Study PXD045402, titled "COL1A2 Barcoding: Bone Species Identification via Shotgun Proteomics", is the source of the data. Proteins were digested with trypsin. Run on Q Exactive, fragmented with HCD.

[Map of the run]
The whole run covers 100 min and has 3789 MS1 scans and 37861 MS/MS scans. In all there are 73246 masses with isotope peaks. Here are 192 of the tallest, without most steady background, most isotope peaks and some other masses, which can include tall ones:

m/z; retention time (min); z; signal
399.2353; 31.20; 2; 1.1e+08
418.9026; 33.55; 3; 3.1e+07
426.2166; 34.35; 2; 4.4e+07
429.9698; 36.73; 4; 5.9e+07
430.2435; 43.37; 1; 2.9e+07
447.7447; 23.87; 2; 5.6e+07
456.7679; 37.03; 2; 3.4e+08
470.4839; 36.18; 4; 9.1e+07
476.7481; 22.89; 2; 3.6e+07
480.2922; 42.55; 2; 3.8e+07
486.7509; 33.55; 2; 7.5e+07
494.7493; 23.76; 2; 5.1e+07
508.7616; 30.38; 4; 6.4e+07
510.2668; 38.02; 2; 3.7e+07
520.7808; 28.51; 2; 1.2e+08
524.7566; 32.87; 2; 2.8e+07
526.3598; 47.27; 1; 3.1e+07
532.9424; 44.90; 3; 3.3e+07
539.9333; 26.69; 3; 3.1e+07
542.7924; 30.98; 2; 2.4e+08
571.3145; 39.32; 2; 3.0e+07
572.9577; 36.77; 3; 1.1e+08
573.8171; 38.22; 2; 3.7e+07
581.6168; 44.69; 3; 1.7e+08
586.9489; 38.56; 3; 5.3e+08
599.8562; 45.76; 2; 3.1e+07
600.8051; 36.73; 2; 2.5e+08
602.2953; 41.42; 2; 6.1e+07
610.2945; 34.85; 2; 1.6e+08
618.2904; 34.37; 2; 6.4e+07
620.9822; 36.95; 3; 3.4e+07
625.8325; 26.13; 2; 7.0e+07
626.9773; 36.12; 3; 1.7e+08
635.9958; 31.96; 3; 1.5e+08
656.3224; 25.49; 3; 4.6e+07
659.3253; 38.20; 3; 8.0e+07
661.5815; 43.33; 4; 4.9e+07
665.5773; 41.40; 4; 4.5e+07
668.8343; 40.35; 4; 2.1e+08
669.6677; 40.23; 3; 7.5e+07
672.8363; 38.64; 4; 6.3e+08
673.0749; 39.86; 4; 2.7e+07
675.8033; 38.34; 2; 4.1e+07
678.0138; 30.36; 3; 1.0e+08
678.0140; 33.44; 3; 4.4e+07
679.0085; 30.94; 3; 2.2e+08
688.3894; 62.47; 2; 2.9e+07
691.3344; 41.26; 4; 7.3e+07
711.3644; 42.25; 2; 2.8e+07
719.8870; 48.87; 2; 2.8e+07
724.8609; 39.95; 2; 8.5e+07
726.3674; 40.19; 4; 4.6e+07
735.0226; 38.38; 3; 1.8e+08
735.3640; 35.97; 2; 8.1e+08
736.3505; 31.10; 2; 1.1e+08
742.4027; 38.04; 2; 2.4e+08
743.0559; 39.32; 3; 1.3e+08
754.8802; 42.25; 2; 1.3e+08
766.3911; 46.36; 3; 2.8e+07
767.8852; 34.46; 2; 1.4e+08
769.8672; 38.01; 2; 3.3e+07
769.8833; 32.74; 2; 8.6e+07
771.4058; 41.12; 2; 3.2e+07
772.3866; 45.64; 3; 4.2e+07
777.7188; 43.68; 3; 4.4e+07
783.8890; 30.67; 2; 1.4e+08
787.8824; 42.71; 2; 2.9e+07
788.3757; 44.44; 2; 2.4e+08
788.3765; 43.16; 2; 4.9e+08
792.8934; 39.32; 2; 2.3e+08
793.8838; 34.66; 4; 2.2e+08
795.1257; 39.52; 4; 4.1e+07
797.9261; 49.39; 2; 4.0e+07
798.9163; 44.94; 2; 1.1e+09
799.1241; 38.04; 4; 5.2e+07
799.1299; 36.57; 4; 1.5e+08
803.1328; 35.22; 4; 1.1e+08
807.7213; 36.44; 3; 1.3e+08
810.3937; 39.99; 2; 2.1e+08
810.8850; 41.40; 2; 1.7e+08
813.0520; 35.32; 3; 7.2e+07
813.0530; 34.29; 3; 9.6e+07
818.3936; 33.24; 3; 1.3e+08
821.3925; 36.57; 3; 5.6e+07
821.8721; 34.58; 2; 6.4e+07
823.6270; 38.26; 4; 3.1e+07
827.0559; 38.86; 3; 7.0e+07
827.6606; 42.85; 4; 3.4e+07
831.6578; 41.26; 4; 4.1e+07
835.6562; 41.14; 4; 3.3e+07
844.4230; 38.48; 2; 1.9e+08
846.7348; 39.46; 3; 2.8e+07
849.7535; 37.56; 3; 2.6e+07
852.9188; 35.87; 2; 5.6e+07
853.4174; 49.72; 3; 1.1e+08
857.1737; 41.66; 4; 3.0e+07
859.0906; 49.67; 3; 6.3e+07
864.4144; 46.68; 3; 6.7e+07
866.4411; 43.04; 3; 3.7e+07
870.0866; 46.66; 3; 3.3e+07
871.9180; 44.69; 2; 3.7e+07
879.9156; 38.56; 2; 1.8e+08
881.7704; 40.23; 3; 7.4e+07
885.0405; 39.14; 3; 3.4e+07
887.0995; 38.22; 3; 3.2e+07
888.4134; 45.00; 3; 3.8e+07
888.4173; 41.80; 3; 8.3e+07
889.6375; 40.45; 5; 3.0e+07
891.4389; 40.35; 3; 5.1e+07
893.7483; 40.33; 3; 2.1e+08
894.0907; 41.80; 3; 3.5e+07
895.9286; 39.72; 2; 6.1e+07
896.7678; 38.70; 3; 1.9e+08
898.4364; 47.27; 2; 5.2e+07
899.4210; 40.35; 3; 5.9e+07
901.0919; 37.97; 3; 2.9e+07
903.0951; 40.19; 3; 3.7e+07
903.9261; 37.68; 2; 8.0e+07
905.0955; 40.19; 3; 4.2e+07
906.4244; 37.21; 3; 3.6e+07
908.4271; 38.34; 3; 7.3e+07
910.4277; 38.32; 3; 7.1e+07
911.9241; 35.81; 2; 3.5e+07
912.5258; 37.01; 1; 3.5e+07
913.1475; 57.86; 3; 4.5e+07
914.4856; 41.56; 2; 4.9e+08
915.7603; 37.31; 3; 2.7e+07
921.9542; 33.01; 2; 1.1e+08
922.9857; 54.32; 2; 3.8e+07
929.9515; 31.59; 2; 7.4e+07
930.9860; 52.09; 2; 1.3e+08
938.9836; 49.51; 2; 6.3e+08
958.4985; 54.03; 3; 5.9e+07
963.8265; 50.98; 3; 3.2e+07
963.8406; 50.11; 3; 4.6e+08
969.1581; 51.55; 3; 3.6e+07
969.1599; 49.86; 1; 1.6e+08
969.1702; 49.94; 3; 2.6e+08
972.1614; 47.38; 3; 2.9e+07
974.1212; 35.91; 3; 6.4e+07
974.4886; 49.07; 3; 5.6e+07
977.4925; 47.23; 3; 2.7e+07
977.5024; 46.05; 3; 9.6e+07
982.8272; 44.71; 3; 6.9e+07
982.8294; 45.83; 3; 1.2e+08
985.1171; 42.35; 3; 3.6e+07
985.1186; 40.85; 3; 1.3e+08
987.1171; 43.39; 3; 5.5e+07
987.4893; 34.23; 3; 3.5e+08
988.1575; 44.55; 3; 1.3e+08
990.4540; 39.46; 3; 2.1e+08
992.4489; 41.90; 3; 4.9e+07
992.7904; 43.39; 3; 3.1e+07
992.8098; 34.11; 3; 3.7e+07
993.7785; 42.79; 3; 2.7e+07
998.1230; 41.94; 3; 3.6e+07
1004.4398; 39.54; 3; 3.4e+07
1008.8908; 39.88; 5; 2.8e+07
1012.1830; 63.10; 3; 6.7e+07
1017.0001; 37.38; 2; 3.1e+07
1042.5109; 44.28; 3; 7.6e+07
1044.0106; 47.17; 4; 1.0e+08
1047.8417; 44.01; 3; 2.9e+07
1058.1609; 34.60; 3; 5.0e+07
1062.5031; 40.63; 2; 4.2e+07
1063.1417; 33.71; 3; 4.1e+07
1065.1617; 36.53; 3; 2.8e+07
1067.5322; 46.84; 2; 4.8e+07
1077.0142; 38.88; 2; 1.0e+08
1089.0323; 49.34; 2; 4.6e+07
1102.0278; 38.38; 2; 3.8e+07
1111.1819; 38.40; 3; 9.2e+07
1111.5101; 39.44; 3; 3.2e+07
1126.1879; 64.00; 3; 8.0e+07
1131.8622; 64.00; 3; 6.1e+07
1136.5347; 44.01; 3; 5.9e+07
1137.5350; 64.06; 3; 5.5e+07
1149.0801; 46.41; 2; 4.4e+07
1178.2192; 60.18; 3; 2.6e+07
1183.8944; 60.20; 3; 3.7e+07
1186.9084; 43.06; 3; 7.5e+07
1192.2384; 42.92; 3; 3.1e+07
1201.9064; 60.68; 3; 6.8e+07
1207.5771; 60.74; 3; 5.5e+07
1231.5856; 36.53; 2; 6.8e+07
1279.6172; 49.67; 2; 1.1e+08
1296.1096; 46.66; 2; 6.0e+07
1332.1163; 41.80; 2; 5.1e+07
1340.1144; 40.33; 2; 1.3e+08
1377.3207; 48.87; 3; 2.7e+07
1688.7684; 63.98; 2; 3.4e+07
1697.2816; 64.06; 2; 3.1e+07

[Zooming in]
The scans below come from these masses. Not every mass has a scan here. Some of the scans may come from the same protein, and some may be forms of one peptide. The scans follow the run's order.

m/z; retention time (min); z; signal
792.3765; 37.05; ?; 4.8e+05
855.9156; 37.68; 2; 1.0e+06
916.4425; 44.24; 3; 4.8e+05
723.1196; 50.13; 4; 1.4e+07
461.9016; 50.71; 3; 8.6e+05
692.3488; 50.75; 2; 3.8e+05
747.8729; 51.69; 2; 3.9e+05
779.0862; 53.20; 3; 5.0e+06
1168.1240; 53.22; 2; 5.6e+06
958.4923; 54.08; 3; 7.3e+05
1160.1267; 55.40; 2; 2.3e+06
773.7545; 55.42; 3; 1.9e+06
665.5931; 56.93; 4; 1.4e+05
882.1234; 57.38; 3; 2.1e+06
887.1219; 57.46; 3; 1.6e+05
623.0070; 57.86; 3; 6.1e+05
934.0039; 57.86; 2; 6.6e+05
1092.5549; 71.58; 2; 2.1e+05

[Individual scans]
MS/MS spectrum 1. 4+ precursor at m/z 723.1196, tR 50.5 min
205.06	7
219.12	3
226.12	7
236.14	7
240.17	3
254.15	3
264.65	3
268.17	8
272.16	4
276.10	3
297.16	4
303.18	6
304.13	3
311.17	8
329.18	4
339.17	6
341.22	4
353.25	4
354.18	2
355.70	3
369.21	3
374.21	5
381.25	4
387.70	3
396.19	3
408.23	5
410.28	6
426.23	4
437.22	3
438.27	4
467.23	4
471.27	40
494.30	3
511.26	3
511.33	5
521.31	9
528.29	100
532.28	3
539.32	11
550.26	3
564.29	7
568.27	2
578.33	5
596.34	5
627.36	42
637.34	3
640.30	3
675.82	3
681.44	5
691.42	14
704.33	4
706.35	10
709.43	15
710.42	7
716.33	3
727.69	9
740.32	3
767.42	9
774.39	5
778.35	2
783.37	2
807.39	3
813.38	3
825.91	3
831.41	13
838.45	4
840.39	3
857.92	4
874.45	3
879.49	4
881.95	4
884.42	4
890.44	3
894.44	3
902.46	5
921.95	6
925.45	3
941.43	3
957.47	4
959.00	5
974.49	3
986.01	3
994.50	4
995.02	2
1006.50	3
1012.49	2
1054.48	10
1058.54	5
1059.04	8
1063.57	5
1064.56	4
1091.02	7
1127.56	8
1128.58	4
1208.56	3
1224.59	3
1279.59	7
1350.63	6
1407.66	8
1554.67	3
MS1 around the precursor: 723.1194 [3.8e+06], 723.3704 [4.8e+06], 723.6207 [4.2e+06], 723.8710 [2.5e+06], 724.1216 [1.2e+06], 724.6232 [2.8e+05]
Peptide: none found

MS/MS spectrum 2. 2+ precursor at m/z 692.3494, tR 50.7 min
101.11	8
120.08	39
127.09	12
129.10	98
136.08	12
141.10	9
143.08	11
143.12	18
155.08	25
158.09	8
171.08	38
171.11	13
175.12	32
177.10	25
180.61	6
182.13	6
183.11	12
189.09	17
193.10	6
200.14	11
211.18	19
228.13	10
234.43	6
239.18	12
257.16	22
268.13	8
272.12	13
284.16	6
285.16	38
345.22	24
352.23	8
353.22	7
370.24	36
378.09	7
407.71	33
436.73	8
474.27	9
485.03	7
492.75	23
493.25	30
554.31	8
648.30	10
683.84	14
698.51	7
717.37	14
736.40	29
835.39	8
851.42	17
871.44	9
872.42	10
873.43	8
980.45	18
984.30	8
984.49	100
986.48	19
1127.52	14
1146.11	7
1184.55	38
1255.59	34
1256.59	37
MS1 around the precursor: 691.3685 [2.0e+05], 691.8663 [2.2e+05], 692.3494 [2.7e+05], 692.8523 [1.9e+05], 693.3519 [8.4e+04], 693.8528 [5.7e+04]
Peptide: KAGFEDYVEGLR
Posterior probability: 99%
Annotated peaks: a1 at 101.11, immonium F at 120.08, immonium Y at 136.08, y1-NH3 at 158.09, y1 at 175.12, b2-H2O at 182.13, b2-NH3 at 183.11, b2 at 200.14, b3 at 257.16, y3 at 345.22, y4 at 474.27, b6 at 648.30, parent-NH3(2+) at 683.84, y6 at 736.40, y7 at 851.42, y8 at 980.45, y9 at 1127.52, y10 at 1184.55, y11 at 1255.59, y11 isotope at 1256.59

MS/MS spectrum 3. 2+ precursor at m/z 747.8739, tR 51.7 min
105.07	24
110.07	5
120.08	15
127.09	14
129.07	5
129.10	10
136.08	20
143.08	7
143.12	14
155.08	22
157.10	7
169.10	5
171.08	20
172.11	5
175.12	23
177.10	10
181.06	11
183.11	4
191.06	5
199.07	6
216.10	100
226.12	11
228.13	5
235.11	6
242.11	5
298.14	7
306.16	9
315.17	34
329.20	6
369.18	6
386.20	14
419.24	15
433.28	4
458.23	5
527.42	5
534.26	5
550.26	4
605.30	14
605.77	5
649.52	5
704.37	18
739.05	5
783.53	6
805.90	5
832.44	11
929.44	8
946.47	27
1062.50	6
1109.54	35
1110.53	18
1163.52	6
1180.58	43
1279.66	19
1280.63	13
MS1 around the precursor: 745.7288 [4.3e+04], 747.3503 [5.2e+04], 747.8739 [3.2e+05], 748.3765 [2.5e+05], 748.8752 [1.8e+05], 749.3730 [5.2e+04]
Peptide: SQVAYNQVADIMR
Posterior probability: 99%
Annotated peaks: immonium Y at 136.08, y1 at 175.12, b2-NH3 at 199.07, b2 at 216.10, internal QV at 228.13, internal AY at 235.11, b3-NH3 at 298.14, y2 at 306.16, b3 at 315.17, b4-NH3 at 369.18, b4 at 386.20, y3 at 419.24, y4 at 534.26, y5 at 605.30, y6 at 704.37, y7 at 832.44, y8-NH3 at 929.44, y8 at 946.47, y9 at 1109.54, y10 at 1180.58, y11 at 1279.66

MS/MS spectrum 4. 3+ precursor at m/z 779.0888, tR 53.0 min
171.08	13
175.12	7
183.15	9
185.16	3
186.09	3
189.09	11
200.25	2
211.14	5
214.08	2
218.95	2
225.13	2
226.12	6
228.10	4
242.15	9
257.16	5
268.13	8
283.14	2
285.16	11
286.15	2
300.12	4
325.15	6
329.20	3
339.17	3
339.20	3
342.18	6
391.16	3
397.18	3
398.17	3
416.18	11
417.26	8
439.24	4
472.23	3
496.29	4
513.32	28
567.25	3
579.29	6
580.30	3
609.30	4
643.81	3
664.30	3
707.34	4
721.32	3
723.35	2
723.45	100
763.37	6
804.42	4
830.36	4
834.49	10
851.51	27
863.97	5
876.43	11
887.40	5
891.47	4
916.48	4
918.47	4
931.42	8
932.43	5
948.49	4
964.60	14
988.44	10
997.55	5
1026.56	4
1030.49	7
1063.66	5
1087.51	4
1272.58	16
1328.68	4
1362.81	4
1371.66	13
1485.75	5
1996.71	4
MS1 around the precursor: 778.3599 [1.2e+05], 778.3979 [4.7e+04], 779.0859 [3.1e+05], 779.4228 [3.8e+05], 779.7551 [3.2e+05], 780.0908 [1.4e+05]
Peptide: GVQGPP[Oxidation]GPP[Oxidation]GPP[Oxidation]GEVIQPLPIQR
Posterior probability: 65%
Also possible: another sequence or form - 35%
Annotated peaks: internal P[Oxidation]G at 171.08, y1 at 175.12, internal PL-CO at 183.15, internal QG at 186.09, internal PL at 211.14, internal QP at 226.12, internal IQ at 242.15, y4(2+) at 257.16, b3-NH3 at 268.13, internal QGP at 283.14, b3 at 285.16, y2-NH3 at 286.15, internal P[Oxidation]GE at 300.12, b4-NH3 at 325.15, internal IQP at 339.20, b4 at 342.18, internal PP[Oxidation]GE at 397.18, b5 at 439.24, y4-NH3 at 496.29, y4 at 513.32, b7 at 609.30, y6 at 723.45, y7-NH3 at 834.49, y7 at 851.51, y16(2+) at 863.97, b10 at 876.43, y8 at 964.60, y19(2+) at 997.55, y9 at 1063.66, b14 at 1272.58, b15 at 1371.66

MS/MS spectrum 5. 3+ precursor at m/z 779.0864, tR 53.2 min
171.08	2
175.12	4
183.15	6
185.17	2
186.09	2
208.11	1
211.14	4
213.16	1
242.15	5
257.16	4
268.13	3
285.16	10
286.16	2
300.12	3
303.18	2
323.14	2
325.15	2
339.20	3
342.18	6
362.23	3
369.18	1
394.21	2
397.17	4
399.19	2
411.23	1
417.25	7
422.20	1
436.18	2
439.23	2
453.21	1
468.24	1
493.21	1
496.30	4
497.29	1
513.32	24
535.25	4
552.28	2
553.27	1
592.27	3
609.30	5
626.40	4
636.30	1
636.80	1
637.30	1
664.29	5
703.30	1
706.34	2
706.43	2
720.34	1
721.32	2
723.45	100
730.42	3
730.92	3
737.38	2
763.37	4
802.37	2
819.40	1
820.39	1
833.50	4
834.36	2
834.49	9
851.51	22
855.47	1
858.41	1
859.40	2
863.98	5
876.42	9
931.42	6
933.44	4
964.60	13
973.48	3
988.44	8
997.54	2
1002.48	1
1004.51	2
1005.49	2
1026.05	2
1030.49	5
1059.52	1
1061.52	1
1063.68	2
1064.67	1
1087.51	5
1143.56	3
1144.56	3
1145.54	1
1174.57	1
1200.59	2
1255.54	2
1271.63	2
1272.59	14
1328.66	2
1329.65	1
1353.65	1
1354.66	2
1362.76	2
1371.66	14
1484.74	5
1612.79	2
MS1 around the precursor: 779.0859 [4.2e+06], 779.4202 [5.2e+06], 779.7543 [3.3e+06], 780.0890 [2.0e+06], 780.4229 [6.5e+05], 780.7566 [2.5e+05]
Peptide: GVQGPP[Oxidation]GPP[Oxidation]GPP[Oxidation]GEVIQPLPIQR
Posterior probability: 70%
Also possible: another sequence or form - 30%
Annotated peaks: internal P[Oxidation]G at 171.08, y1 at 175.12, internal PL-CO at 183.15, internal VI-CO at 185.17, internal QG at 186.09, internal PL at 211.14, internal VI at 213.16, internal IQ at 242.15, y4(2+) at 257.16, b3-NH3 at 268.13, b3 at 285.16, y2-NH3 at 286.16, internal P[Oxidation]GE at 300.12, y2 at 303.18, b4-NH3 at 325.15, internal IQP at 339.20, b4 at 342.18, y6(2+) at 362.23, internal PP[Oxidation]GE at 397.17, internal P[Oxidation]GEV at 399.19, a5 at 411.23, b5-NH3 at 422.20, b5 at 439.23, y4-NH3 at 496.30, y4 at 513.32, b6-NH3 at 535.25, b6 at 552.28, b7-NH3 at 592.27, b7 at 609.30, y5 at 626.40, y6-NH3 at 706.43, y6 at 723.45, y13(2+) at 730.42, b9-NH3 at 802.37, b9 at 819.40, y7-NH3 at 834.49, y7 at 851.51, y16-NH3(2+) at 855.47, b10-H2O at 858.41, b10-NH3 at 859.40, y16(2+) at 863.98, b10 at 876.42, y8 at 964.60, b11 at 973.48, y19(2+) at 997.54, y20(2+) at 1026.05, b13 at 1143.56, b13 isotope at 1144.56, b14 at 1272.59, b15-H2O at 1353.65, y12 at 1362.76, b15 at 1371.66, b16 at 1484.74, b17 at 1612.79

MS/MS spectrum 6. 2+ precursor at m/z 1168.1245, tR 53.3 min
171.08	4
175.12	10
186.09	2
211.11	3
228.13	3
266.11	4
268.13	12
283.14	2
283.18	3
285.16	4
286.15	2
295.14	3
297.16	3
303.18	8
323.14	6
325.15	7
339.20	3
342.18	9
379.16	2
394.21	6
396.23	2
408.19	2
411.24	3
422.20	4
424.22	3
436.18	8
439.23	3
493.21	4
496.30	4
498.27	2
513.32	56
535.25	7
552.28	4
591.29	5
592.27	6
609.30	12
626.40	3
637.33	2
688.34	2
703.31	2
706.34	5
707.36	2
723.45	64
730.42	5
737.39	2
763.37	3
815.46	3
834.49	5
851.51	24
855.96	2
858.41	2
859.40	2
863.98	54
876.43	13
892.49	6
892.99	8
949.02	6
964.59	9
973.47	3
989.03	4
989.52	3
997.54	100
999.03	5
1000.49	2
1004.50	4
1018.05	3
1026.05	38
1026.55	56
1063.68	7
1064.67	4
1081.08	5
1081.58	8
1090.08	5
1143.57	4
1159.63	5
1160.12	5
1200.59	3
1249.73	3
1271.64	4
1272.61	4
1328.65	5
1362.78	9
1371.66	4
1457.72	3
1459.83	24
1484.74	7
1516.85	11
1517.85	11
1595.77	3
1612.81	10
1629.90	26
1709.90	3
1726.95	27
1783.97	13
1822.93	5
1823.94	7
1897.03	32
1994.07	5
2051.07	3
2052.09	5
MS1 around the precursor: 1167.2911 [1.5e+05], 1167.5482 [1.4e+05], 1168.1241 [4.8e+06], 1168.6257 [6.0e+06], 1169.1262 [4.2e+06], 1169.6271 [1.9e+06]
Peptide: GVQGPP[Oxidation]GPP[Oxidation]GPP[Oxidation]GEVIQPLPIQR
Posterior probability: 90%
Annotated peaks: internal P[Oxidation]G at 171.08, y1 at 175.12, internal QG at 186.09, internal PP[Oxidation] at 211.11, internal VQ at 228.13, b3-NH3 at 268.13, internal QGP at 283.14, b3 at 285.16, y2-NH3 at 286.15, y2 at 303.18, b4-NH3 at 325.15, internal IQP at 339.20, b4 at 342.18, a5 at 411.24, b5-NH3 at 422.20, b5 at 439.23, y4 at 513.32, b6-NH3 at 535.25, b6 at 552.28, b7-H2O at 591.29, b7-NH3 at 592.27, b7 at 609.30, y5 at 626.40, b8-H2O at 688.34, y6 at 723.45, y13(2+) at 730.42, y15(2+) at 815.46, y7-NH3 at 834.49, y7 at 851.51, b10-H2O at 858.41, b10-NH3 at 859.40, y16(2+) at 863.98, b10 at 876.43, y17(2+) at 892.49, y17(2+) isotope at 892.99, y18(2+) at 949.02, y8 at 964.59, b11 at 973.47, y19-NH3(2+) at 989.03, y19(2+) at 997.54, y20(2+) at 1026.05, y20(2+) isotope at 1026.55, y21-H2O(2+) at 1081.08, y21-NH3(2+) at 1081.58, y21(2+) at 1090.08, y11 at 1249.73, y12 at 1362.78, b15 at 1371.66, y13 at 1459.83, b16 at 1484.74, y14 at 1516.85, y14 isotope at 1517.85, b17-NH3 at 1595.77, b17 at 1612.81, y15 at 1629.90, y16 at 1726.95, y17 at 1783.97, b19 at 1822.93, b19 isotope at 1823.94, y18 at 1897.03, y19 at 1994.07

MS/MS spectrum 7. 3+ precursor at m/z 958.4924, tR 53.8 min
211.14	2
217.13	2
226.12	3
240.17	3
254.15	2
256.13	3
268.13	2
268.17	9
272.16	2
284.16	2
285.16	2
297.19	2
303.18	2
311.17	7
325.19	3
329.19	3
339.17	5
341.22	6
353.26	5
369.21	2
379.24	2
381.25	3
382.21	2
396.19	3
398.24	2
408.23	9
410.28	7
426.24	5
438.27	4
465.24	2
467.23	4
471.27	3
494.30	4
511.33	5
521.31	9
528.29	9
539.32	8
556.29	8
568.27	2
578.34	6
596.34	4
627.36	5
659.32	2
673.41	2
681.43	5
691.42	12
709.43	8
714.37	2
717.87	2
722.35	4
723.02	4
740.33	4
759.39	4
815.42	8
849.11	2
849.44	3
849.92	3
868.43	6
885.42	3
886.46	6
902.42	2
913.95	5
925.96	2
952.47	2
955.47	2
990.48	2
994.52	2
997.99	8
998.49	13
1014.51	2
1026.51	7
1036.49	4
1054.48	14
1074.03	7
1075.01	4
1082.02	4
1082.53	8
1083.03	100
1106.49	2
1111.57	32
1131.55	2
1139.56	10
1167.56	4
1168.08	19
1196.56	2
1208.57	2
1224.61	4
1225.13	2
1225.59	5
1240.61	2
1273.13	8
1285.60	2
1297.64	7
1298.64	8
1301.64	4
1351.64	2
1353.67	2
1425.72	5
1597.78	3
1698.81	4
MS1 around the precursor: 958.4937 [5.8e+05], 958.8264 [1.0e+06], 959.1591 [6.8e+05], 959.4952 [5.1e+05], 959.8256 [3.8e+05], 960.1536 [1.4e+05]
Peptide: GLPGSAGAAGPPGAKGEPGSLGM[Oxidation]MGLRGPPGR
Posterior probability: 40%
Also possible: another sequence or form - 60%
Annotated peaks: a3 at 240.17, b3 at 268.17, a4 at 297.19, b4 at 325.19, b6-H2O at 465.24, parent-H2O(3+) at 952.47, b28(2+) at 1224.61, y12-NH3 at 1240.61, b29(2+) at 1273.13

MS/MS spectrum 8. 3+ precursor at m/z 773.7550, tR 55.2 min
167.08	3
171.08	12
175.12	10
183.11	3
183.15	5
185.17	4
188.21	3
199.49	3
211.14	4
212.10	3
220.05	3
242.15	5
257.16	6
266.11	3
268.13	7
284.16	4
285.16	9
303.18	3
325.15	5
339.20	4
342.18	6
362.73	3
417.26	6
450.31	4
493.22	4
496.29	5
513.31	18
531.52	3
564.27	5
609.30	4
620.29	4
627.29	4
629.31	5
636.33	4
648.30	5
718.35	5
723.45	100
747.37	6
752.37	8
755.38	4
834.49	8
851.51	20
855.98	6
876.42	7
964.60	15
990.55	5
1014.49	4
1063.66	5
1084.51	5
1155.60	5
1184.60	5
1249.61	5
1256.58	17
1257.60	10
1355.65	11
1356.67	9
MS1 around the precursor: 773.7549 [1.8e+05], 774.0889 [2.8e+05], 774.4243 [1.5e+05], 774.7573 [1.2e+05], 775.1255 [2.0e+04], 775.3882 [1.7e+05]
Against scan 6, the neutral mass is about 15.99 Da lighter. Shared peaks include that scan's b7, b10, y1, y2, y4, y6, y7 and y8. Moved by the same mass, divided by the ion's charge: scan 6's b15 to 1355.65, y16(2+) to 855.98.
Peptide: GVQGPP[Oxidation]GPP[Oxidation]GPPGEVIQPLPIQR
Posterior probability: 60%
Also possible: GVQGPP[Oxidation]GPPGPP[Oxidation]GEVIQPLPIQR - 5%; another sequence or form - 35%
Annotated peaks (best match): internal P[Oxidation]G at 171.08, y1 at 175.12, internal PL-CO at 183.15, internal PL at 211.14, internal IQ at 242.15, y4(2+) at 257.16, b3-NH3 at 268.13, b3 at 285.16, y2 at 303.18, b4-NH3 at 325.15, internal IQP at 339.20, b4 at 342.18, y4-NH3 at 496.29, y4 at 513.31, b7 at 609.30, y6 at 723.45, y7-NH3 at 834.49, y7 at 851.51, y16(2+) at 855.98, b10 at 876.42, y8 at 964.60, y9 at 1063.66, b14 at 1256.58, b15 at 1355.65

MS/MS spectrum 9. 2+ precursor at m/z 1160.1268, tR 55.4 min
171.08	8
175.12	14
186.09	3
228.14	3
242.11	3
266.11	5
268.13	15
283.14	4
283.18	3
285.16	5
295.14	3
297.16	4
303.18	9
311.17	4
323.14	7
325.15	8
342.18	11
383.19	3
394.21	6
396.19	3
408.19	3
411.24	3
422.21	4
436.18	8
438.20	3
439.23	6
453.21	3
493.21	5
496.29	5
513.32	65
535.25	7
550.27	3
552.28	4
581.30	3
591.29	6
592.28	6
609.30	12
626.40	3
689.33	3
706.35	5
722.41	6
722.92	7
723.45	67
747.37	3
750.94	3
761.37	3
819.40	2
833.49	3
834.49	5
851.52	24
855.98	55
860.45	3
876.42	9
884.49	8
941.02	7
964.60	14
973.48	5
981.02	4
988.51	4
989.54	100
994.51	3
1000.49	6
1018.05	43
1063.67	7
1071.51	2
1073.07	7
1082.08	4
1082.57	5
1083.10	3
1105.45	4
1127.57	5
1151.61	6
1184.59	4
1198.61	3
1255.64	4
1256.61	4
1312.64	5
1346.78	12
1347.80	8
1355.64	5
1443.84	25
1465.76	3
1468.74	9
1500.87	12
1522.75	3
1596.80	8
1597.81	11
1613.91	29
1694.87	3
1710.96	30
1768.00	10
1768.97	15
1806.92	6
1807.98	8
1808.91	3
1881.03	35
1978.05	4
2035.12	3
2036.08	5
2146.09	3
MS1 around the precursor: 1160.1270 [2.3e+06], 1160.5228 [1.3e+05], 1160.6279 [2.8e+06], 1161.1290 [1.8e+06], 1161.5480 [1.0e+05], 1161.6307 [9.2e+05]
Compared with scan 6, the neutral mass is about 16.00 Da lighter. Recurring here: that scan's b11, y1, y2, y4, y5, y6, y7 and y8. Moved by the same mass: that scan's b16 to 1468.74, b17 to 1596.80, b19 to 1806.92, y12 to 1346.78, y13 to 1443.84.
Peptide: GVQGPP[Oxidation]GPP[Oxidation]GPPGEVIQPLPIQR
Posterior probability: 90%
Annotated peaks: internal P[Oxidation]G at 171.08, y1 at 175.12, internal QG at 186.09, internal VQ at 228.14, b3-NH3 at 268.13, internal QGP at 283.14, b3 at 285.16, y2 at 303.18, b4-NH3 at 325.15, b4 at 342.18, internal PGEV at 383.19, internal QGPP[Oxidation] at 396.19, a5 at 411.24, b5-NH3 at 422.21, internal P[Oxidation]GPP[Oxidation]G at 438.20, b5 at 439.23, y4-NH3 at 496.29, y4 at 513.32, b6-NH3 at 535.25, b6 at 552.28, b7-H2O at 591.29, b7-NH3 at 592.28, b7 at 609.30, y5 at 626.40, b8-NH3 at 689.33, b8 at 706.35, y13(2+) at 722.41, y6 at 723.45, y14(2+) at 750.94, b9 at 819.40, y7-NH3 at 834.49, y7 at 851.52, y16(2+) at 855.98, b10 at 876.42, y17(2+) at 884.49, y18(2+) at 941.02, y8 at 964.60, b11 at 973.48, y19-NH3(2+) at 981.02, y19(2+) at 989.54, y20(2+) at 1018.05, y9 at 1063.67, y21-H2O(2+) at 1073.07, y21(2+) at 1082.08, parent-NH3(2+) at 1151.61, b14 at 1256.61, y12 at 1346.78, y13 at 1443.84, b16 at 1468.74, y14 at 1500.87, b17 at 1596.80, b17 isotope at 1597.81, y15 at 1613.91, y16 at 1710.96, y17 at 1768.00, b19 at 1806.92, y18 at 1881.03, y20 at 2035.12

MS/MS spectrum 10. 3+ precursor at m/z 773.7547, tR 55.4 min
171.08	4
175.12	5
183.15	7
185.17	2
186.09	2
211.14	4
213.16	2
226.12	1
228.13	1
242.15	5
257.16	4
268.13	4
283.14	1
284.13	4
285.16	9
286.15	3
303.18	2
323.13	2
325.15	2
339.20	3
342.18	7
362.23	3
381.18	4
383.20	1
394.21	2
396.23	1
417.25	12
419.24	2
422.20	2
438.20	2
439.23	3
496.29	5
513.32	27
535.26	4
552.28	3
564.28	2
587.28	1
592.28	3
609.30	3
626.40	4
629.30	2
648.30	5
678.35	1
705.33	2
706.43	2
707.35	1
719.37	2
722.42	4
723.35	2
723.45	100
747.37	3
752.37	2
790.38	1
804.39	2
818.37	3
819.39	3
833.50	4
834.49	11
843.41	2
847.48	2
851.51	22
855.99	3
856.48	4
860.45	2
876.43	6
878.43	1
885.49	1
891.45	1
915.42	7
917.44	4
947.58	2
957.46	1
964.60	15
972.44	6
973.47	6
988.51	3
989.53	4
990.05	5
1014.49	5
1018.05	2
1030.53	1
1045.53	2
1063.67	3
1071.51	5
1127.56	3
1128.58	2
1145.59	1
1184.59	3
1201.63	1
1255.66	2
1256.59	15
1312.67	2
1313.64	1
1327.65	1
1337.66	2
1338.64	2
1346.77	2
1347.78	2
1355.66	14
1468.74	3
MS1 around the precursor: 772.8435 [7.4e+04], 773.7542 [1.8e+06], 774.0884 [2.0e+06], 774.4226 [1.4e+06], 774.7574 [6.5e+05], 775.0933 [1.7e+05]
Same neutral mass as scan 9, at another charge and at about the same time. The peaks in common include that scan's y7, y8, y9, y12, y13(2+), y16(2+), y19(2+) and y20(2+).
Peptide: GVQGPP[Oxidation]GPP[Oxidation]GPPGEVIQPLPIQR
Posterior probability: 65%
Also possible: GVQGPP[Oxidation]GP[Oxidation]PGPPGEVIQPLPIQR - 5%; another sequence or form - 30%
Annotated peaks (best match): internal P[Oxidation]G at 171.08, y1 at 175.12, internal PL-CO at 183.15, internal VI-CO at 185.17, internal QG at 186.09, internal PL at 211.14, internal VI at 213.16, internal QP at 226.12, internal VQ at 228.13, internal IQ at 242.15, y4(2+) at 257.16, b3-NH3 at 268.13, internal QGP at 283.14, internal PGE at 284.13, b3 at 285.16, y2-NH3 at 286.15, y2 at 303.18, b4-NH3 at 325.15, internal IQP at 339.20, b4 at 342.18, y6(2+) at 362.23, internal P[Oxidation]GPP[Oxidation] at 381.18, b5-NH3 at 422.20, internal P[Oxidation]GPP[Oxidation]G at 438.20, b5 at 439.23, y4-NH3 at 496.29, y4 at 513.32, b6-NH3 at 535.26, b6 at 552.28, b7-NH3 at 592.28, b7 at 609.30, y5 at 626.40, y6-NH3 at 706.43, y13(2+) at 722.42, y6 at 723.45, b9 at 819.39, y7-NH3 at 834.49, y16-NH3(2+) at 847.48, y7 at 851.51, y16(2+) at 855.99, y16(2+) isotope at 856.48, b10 at 876.43, y8-NH3 at 947.58, y8 at 964.60, b11 at 973.47, y19(2+) at 989.53, y20(2+) at 1018.05, y9 at 1063.67, b13 at 1127.56, b14 at 1256.59, b15-H2O at 1337.66, b15-NH3 at 1338.64, y12 at 1346.77, y12 isotope at 1347.78, b15 at 1355.66, b16 at 1468.74

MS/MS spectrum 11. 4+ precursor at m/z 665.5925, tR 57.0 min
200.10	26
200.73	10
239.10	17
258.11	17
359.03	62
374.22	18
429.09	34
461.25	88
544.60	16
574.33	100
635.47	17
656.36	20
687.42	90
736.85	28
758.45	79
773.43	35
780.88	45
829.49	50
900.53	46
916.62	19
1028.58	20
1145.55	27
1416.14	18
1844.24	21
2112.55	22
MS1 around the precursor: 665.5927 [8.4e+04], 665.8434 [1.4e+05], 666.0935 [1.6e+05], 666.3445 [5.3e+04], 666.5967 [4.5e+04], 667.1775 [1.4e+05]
Peptide: FGQSGGDKGP[Oxidation]VVSAQEAQAAAILSQAR
Posterior probability: 30%
Also possible: another sequence or form - 70%
Annotated peaks: internal AQ at 200.10, internal QE at 258.11, y3 at 374.22, y4 at 461.25, y5 at 574.33, y6 at 687.42, y7 at 758.45, b16(2+) at 780.88, y8 at 829.49, y9 at 900.53, y10 at 1028.58, b12 at 1145.55

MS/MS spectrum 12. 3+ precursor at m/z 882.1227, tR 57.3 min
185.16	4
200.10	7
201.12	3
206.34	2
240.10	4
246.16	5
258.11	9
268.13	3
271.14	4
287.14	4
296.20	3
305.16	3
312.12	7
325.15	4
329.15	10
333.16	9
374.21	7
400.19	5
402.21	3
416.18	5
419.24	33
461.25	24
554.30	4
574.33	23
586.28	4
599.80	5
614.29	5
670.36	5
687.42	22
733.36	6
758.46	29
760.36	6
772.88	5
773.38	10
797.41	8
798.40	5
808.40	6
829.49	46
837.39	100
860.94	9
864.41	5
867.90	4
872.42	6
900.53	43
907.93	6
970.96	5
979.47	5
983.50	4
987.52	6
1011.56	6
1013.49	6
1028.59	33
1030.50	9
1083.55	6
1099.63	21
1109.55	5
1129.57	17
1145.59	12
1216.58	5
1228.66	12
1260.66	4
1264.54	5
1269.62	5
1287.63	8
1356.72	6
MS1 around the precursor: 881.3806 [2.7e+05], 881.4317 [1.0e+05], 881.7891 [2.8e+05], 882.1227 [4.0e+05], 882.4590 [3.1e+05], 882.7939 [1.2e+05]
Peptide: FGQSGGDKGPVVSAQEAQAAAILSQAR selected as M+1
Posterior probability: 99%
Annotated peaks: internal AQ at 200.10, internal LS at 201.12, internal QE-H2O at 240.10, y2 at 246.16, internal QE at 258.11, internal AQA at 271.14, internal SAQ at 287.14, internal PVV at 296.20, a3 at 305.16, internal AQE at 329.15, b3 at 333.16, y3 at 374.21, internal AQEA at 400.19, y4 at 461.25, y5 at 574.33, b13-H2O(2+) at 599.80, y13-NH3(2+) at 670.36, y6 at 687.42, y7 at 758.46, b16(2+) at 772.88, b17(2+) at 808.40, y8 at 829.49, b18(2+) at 872.42, y9 at 900.53, b19(2+) at 907.93, y10-NH3 at 1011.56, y10 at 1028.59, b11 at 1030.50, b23-NH3(2+) at 1083.55, y11 at 1099.63, b12 at 1129.57, b13 at 1216.58, y12 at 1228.66, b14-H2O at 1269.62, b14 at 1287.63, y13 at 1356.72

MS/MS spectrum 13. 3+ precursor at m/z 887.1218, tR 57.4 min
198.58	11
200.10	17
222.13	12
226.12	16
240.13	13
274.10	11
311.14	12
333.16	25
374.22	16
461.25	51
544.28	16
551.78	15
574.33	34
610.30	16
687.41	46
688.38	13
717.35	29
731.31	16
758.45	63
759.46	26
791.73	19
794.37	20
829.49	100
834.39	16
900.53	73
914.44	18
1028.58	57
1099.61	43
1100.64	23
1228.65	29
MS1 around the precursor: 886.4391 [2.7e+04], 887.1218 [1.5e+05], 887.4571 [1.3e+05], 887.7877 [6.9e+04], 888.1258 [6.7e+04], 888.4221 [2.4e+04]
Peptide: no peptide assigned

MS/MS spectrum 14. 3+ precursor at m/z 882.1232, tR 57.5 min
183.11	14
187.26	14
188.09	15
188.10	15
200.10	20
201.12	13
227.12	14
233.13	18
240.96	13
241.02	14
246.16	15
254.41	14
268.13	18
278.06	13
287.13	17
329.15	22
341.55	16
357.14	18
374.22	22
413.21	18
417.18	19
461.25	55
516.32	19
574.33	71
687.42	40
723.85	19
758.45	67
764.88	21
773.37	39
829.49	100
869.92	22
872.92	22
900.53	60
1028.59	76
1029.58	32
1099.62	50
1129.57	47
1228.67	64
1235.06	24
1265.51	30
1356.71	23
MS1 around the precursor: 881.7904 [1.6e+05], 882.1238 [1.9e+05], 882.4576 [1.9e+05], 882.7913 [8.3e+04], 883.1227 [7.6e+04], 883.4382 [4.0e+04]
Peptide: FGQSGGDKGPVVSAQEAQAAAILSQAR selected as M+1
Posterior probability: 98%
Annotated peaks: internal LS-H2O at 183.11, internal AQ at 200.10, internal LS at 201.12, y2 at 246.16, internal AQE at 329.15, y3 at 374.22, y4 at 461.25, y5 at 574.33, y6 at 687.42, y7 at 758.45, y8 at 829.49, y9 at 900.53, y10 at 1028.59, y11 at 1099.62, b12 at 1129.57, y12 at 1228.67

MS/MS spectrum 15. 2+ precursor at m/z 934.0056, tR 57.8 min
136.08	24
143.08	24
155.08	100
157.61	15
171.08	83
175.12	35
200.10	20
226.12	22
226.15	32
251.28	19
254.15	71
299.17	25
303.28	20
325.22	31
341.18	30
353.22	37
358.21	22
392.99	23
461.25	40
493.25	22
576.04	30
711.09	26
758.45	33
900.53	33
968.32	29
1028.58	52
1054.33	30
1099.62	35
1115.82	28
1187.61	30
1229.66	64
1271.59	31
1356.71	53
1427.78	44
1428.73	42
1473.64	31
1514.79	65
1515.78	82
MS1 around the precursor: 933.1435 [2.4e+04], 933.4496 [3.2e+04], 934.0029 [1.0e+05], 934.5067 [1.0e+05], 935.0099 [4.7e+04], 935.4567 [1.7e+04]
Peptide: GPVVSAQEAQAAAILSQAR
Posterior probability: 99%
Annotated peaks: internal AA at 143.08, b2 at 155.08, y1 at 175.12, internal AQ at 200.10, a3 at 226.15, b3 at 254.15, a4 at 325.22, b4 at 353.22, y4 at 461.25, y7 at 758.45, y9 at 900.53, y10 at 1028.58, y11 at 1099.62, y13 at 1356.71, y14 at 1427.78, y15 at 1514.79, y15 isotope at 1515.78

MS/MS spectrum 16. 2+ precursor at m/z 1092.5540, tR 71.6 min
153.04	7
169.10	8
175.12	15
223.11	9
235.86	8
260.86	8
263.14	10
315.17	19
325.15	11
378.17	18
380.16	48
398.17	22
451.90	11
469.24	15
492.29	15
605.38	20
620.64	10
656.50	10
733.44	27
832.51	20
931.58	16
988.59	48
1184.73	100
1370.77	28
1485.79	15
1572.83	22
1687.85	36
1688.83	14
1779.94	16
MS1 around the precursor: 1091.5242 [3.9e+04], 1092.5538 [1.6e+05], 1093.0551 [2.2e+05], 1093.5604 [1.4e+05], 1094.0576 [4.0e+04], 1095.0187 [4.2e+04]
Peptide: FSYVDSN[Deamidated]GEPVGVVQLGFLR
Posterior probability: 99%
Annotated peaks: y1 at 175.12, internal YV at 263.14, internal YVD at 378.17, b3-H2O at 380.16, b3 at 398.17, y4 at 492.29, y5 at 605.38, y6 at 733.44, y7 at 832.51, y8 at 931.58, y9 at 988.59, y11 at 1184.73, y13 at 1370.77, y14 at 1485.79, y15 at 1572.83, y16 at 1687.85

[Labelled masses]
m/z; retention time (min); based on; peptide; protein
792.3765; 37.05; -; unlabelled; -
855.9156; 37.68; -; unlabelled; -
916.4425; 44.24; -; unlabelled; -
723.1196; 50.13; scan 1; unlabelled; -
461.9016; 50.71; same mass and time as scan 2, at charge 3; KAGFEDYVEGLR; Myosin, light chain 1, alkali; skeletal, fast (A0A674PNC4)
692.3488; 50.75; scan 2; KAGFEDYVEGLR; Myosin, light chain 1, alkali; skeletal, fast (A0A674PNC4)
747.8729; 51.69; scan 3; SQVAYNQVADIMR; MYL1
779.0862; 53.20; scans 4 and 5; GVQGPP[Oxidation]GPP[Oxidation]GPP[Oxidation]GEVIQPLPIQR (uncertain); COL11A2, if the peptide is right
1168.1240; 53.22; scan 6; GVQGPP[Oxidation]GPP[Oxidation]GPP[Oxidation]GEVIQPLPIQR; COL11A2
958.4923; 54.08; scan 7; GLPGSAGAAGPPGAKGEPGSLGM[Oxidation]MGLRGPPGR (only a guess); -
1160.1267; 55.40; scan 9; GVQGPP[Oxidation]GPP[Oxidation]GPPGEVIQPLPIQR; COL11A2
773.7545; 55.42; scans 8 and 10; GVQGPP[Oxidation]GPP[Oxidation]GPPGEVIQPLPIQR (uncertain); COL11A2, if the peptide is right
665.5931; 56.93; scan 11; FGQSGGDKGP[Oxidation]VVSAQEAQAAAILSQAR (only a guess); COL11A2, if the peptide is right
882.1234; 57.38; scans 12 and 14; FGQSGGDKGPVVSAQEAQAAAILSQAR selected as M+1; COL11A2
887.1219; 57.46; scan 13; unlabelled; -
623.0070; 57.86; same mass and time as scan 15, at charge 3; GPVVSAQEAQAAAILSQAR; COL11A2
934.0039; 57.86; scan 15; GPVVSAQEAQAAAILSQAR; COL11A2
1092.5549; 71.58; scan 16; FSYVDSN[Deamidated]GEPVGVVQLGFLR; COL11A2

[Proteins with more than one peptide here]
- Scans 6, 9, 12, 14, 15 and 16: 4 peptides of Collagen, type XI, alpha 2 (COL11A2, A0A669EFE9, Oreochromis niloticus). These scans cover residues 739-765, 1769-1791 and 1933-1952 of its 2059 residues. Scans 4, 5, 8, 10 and 11 may belong here too.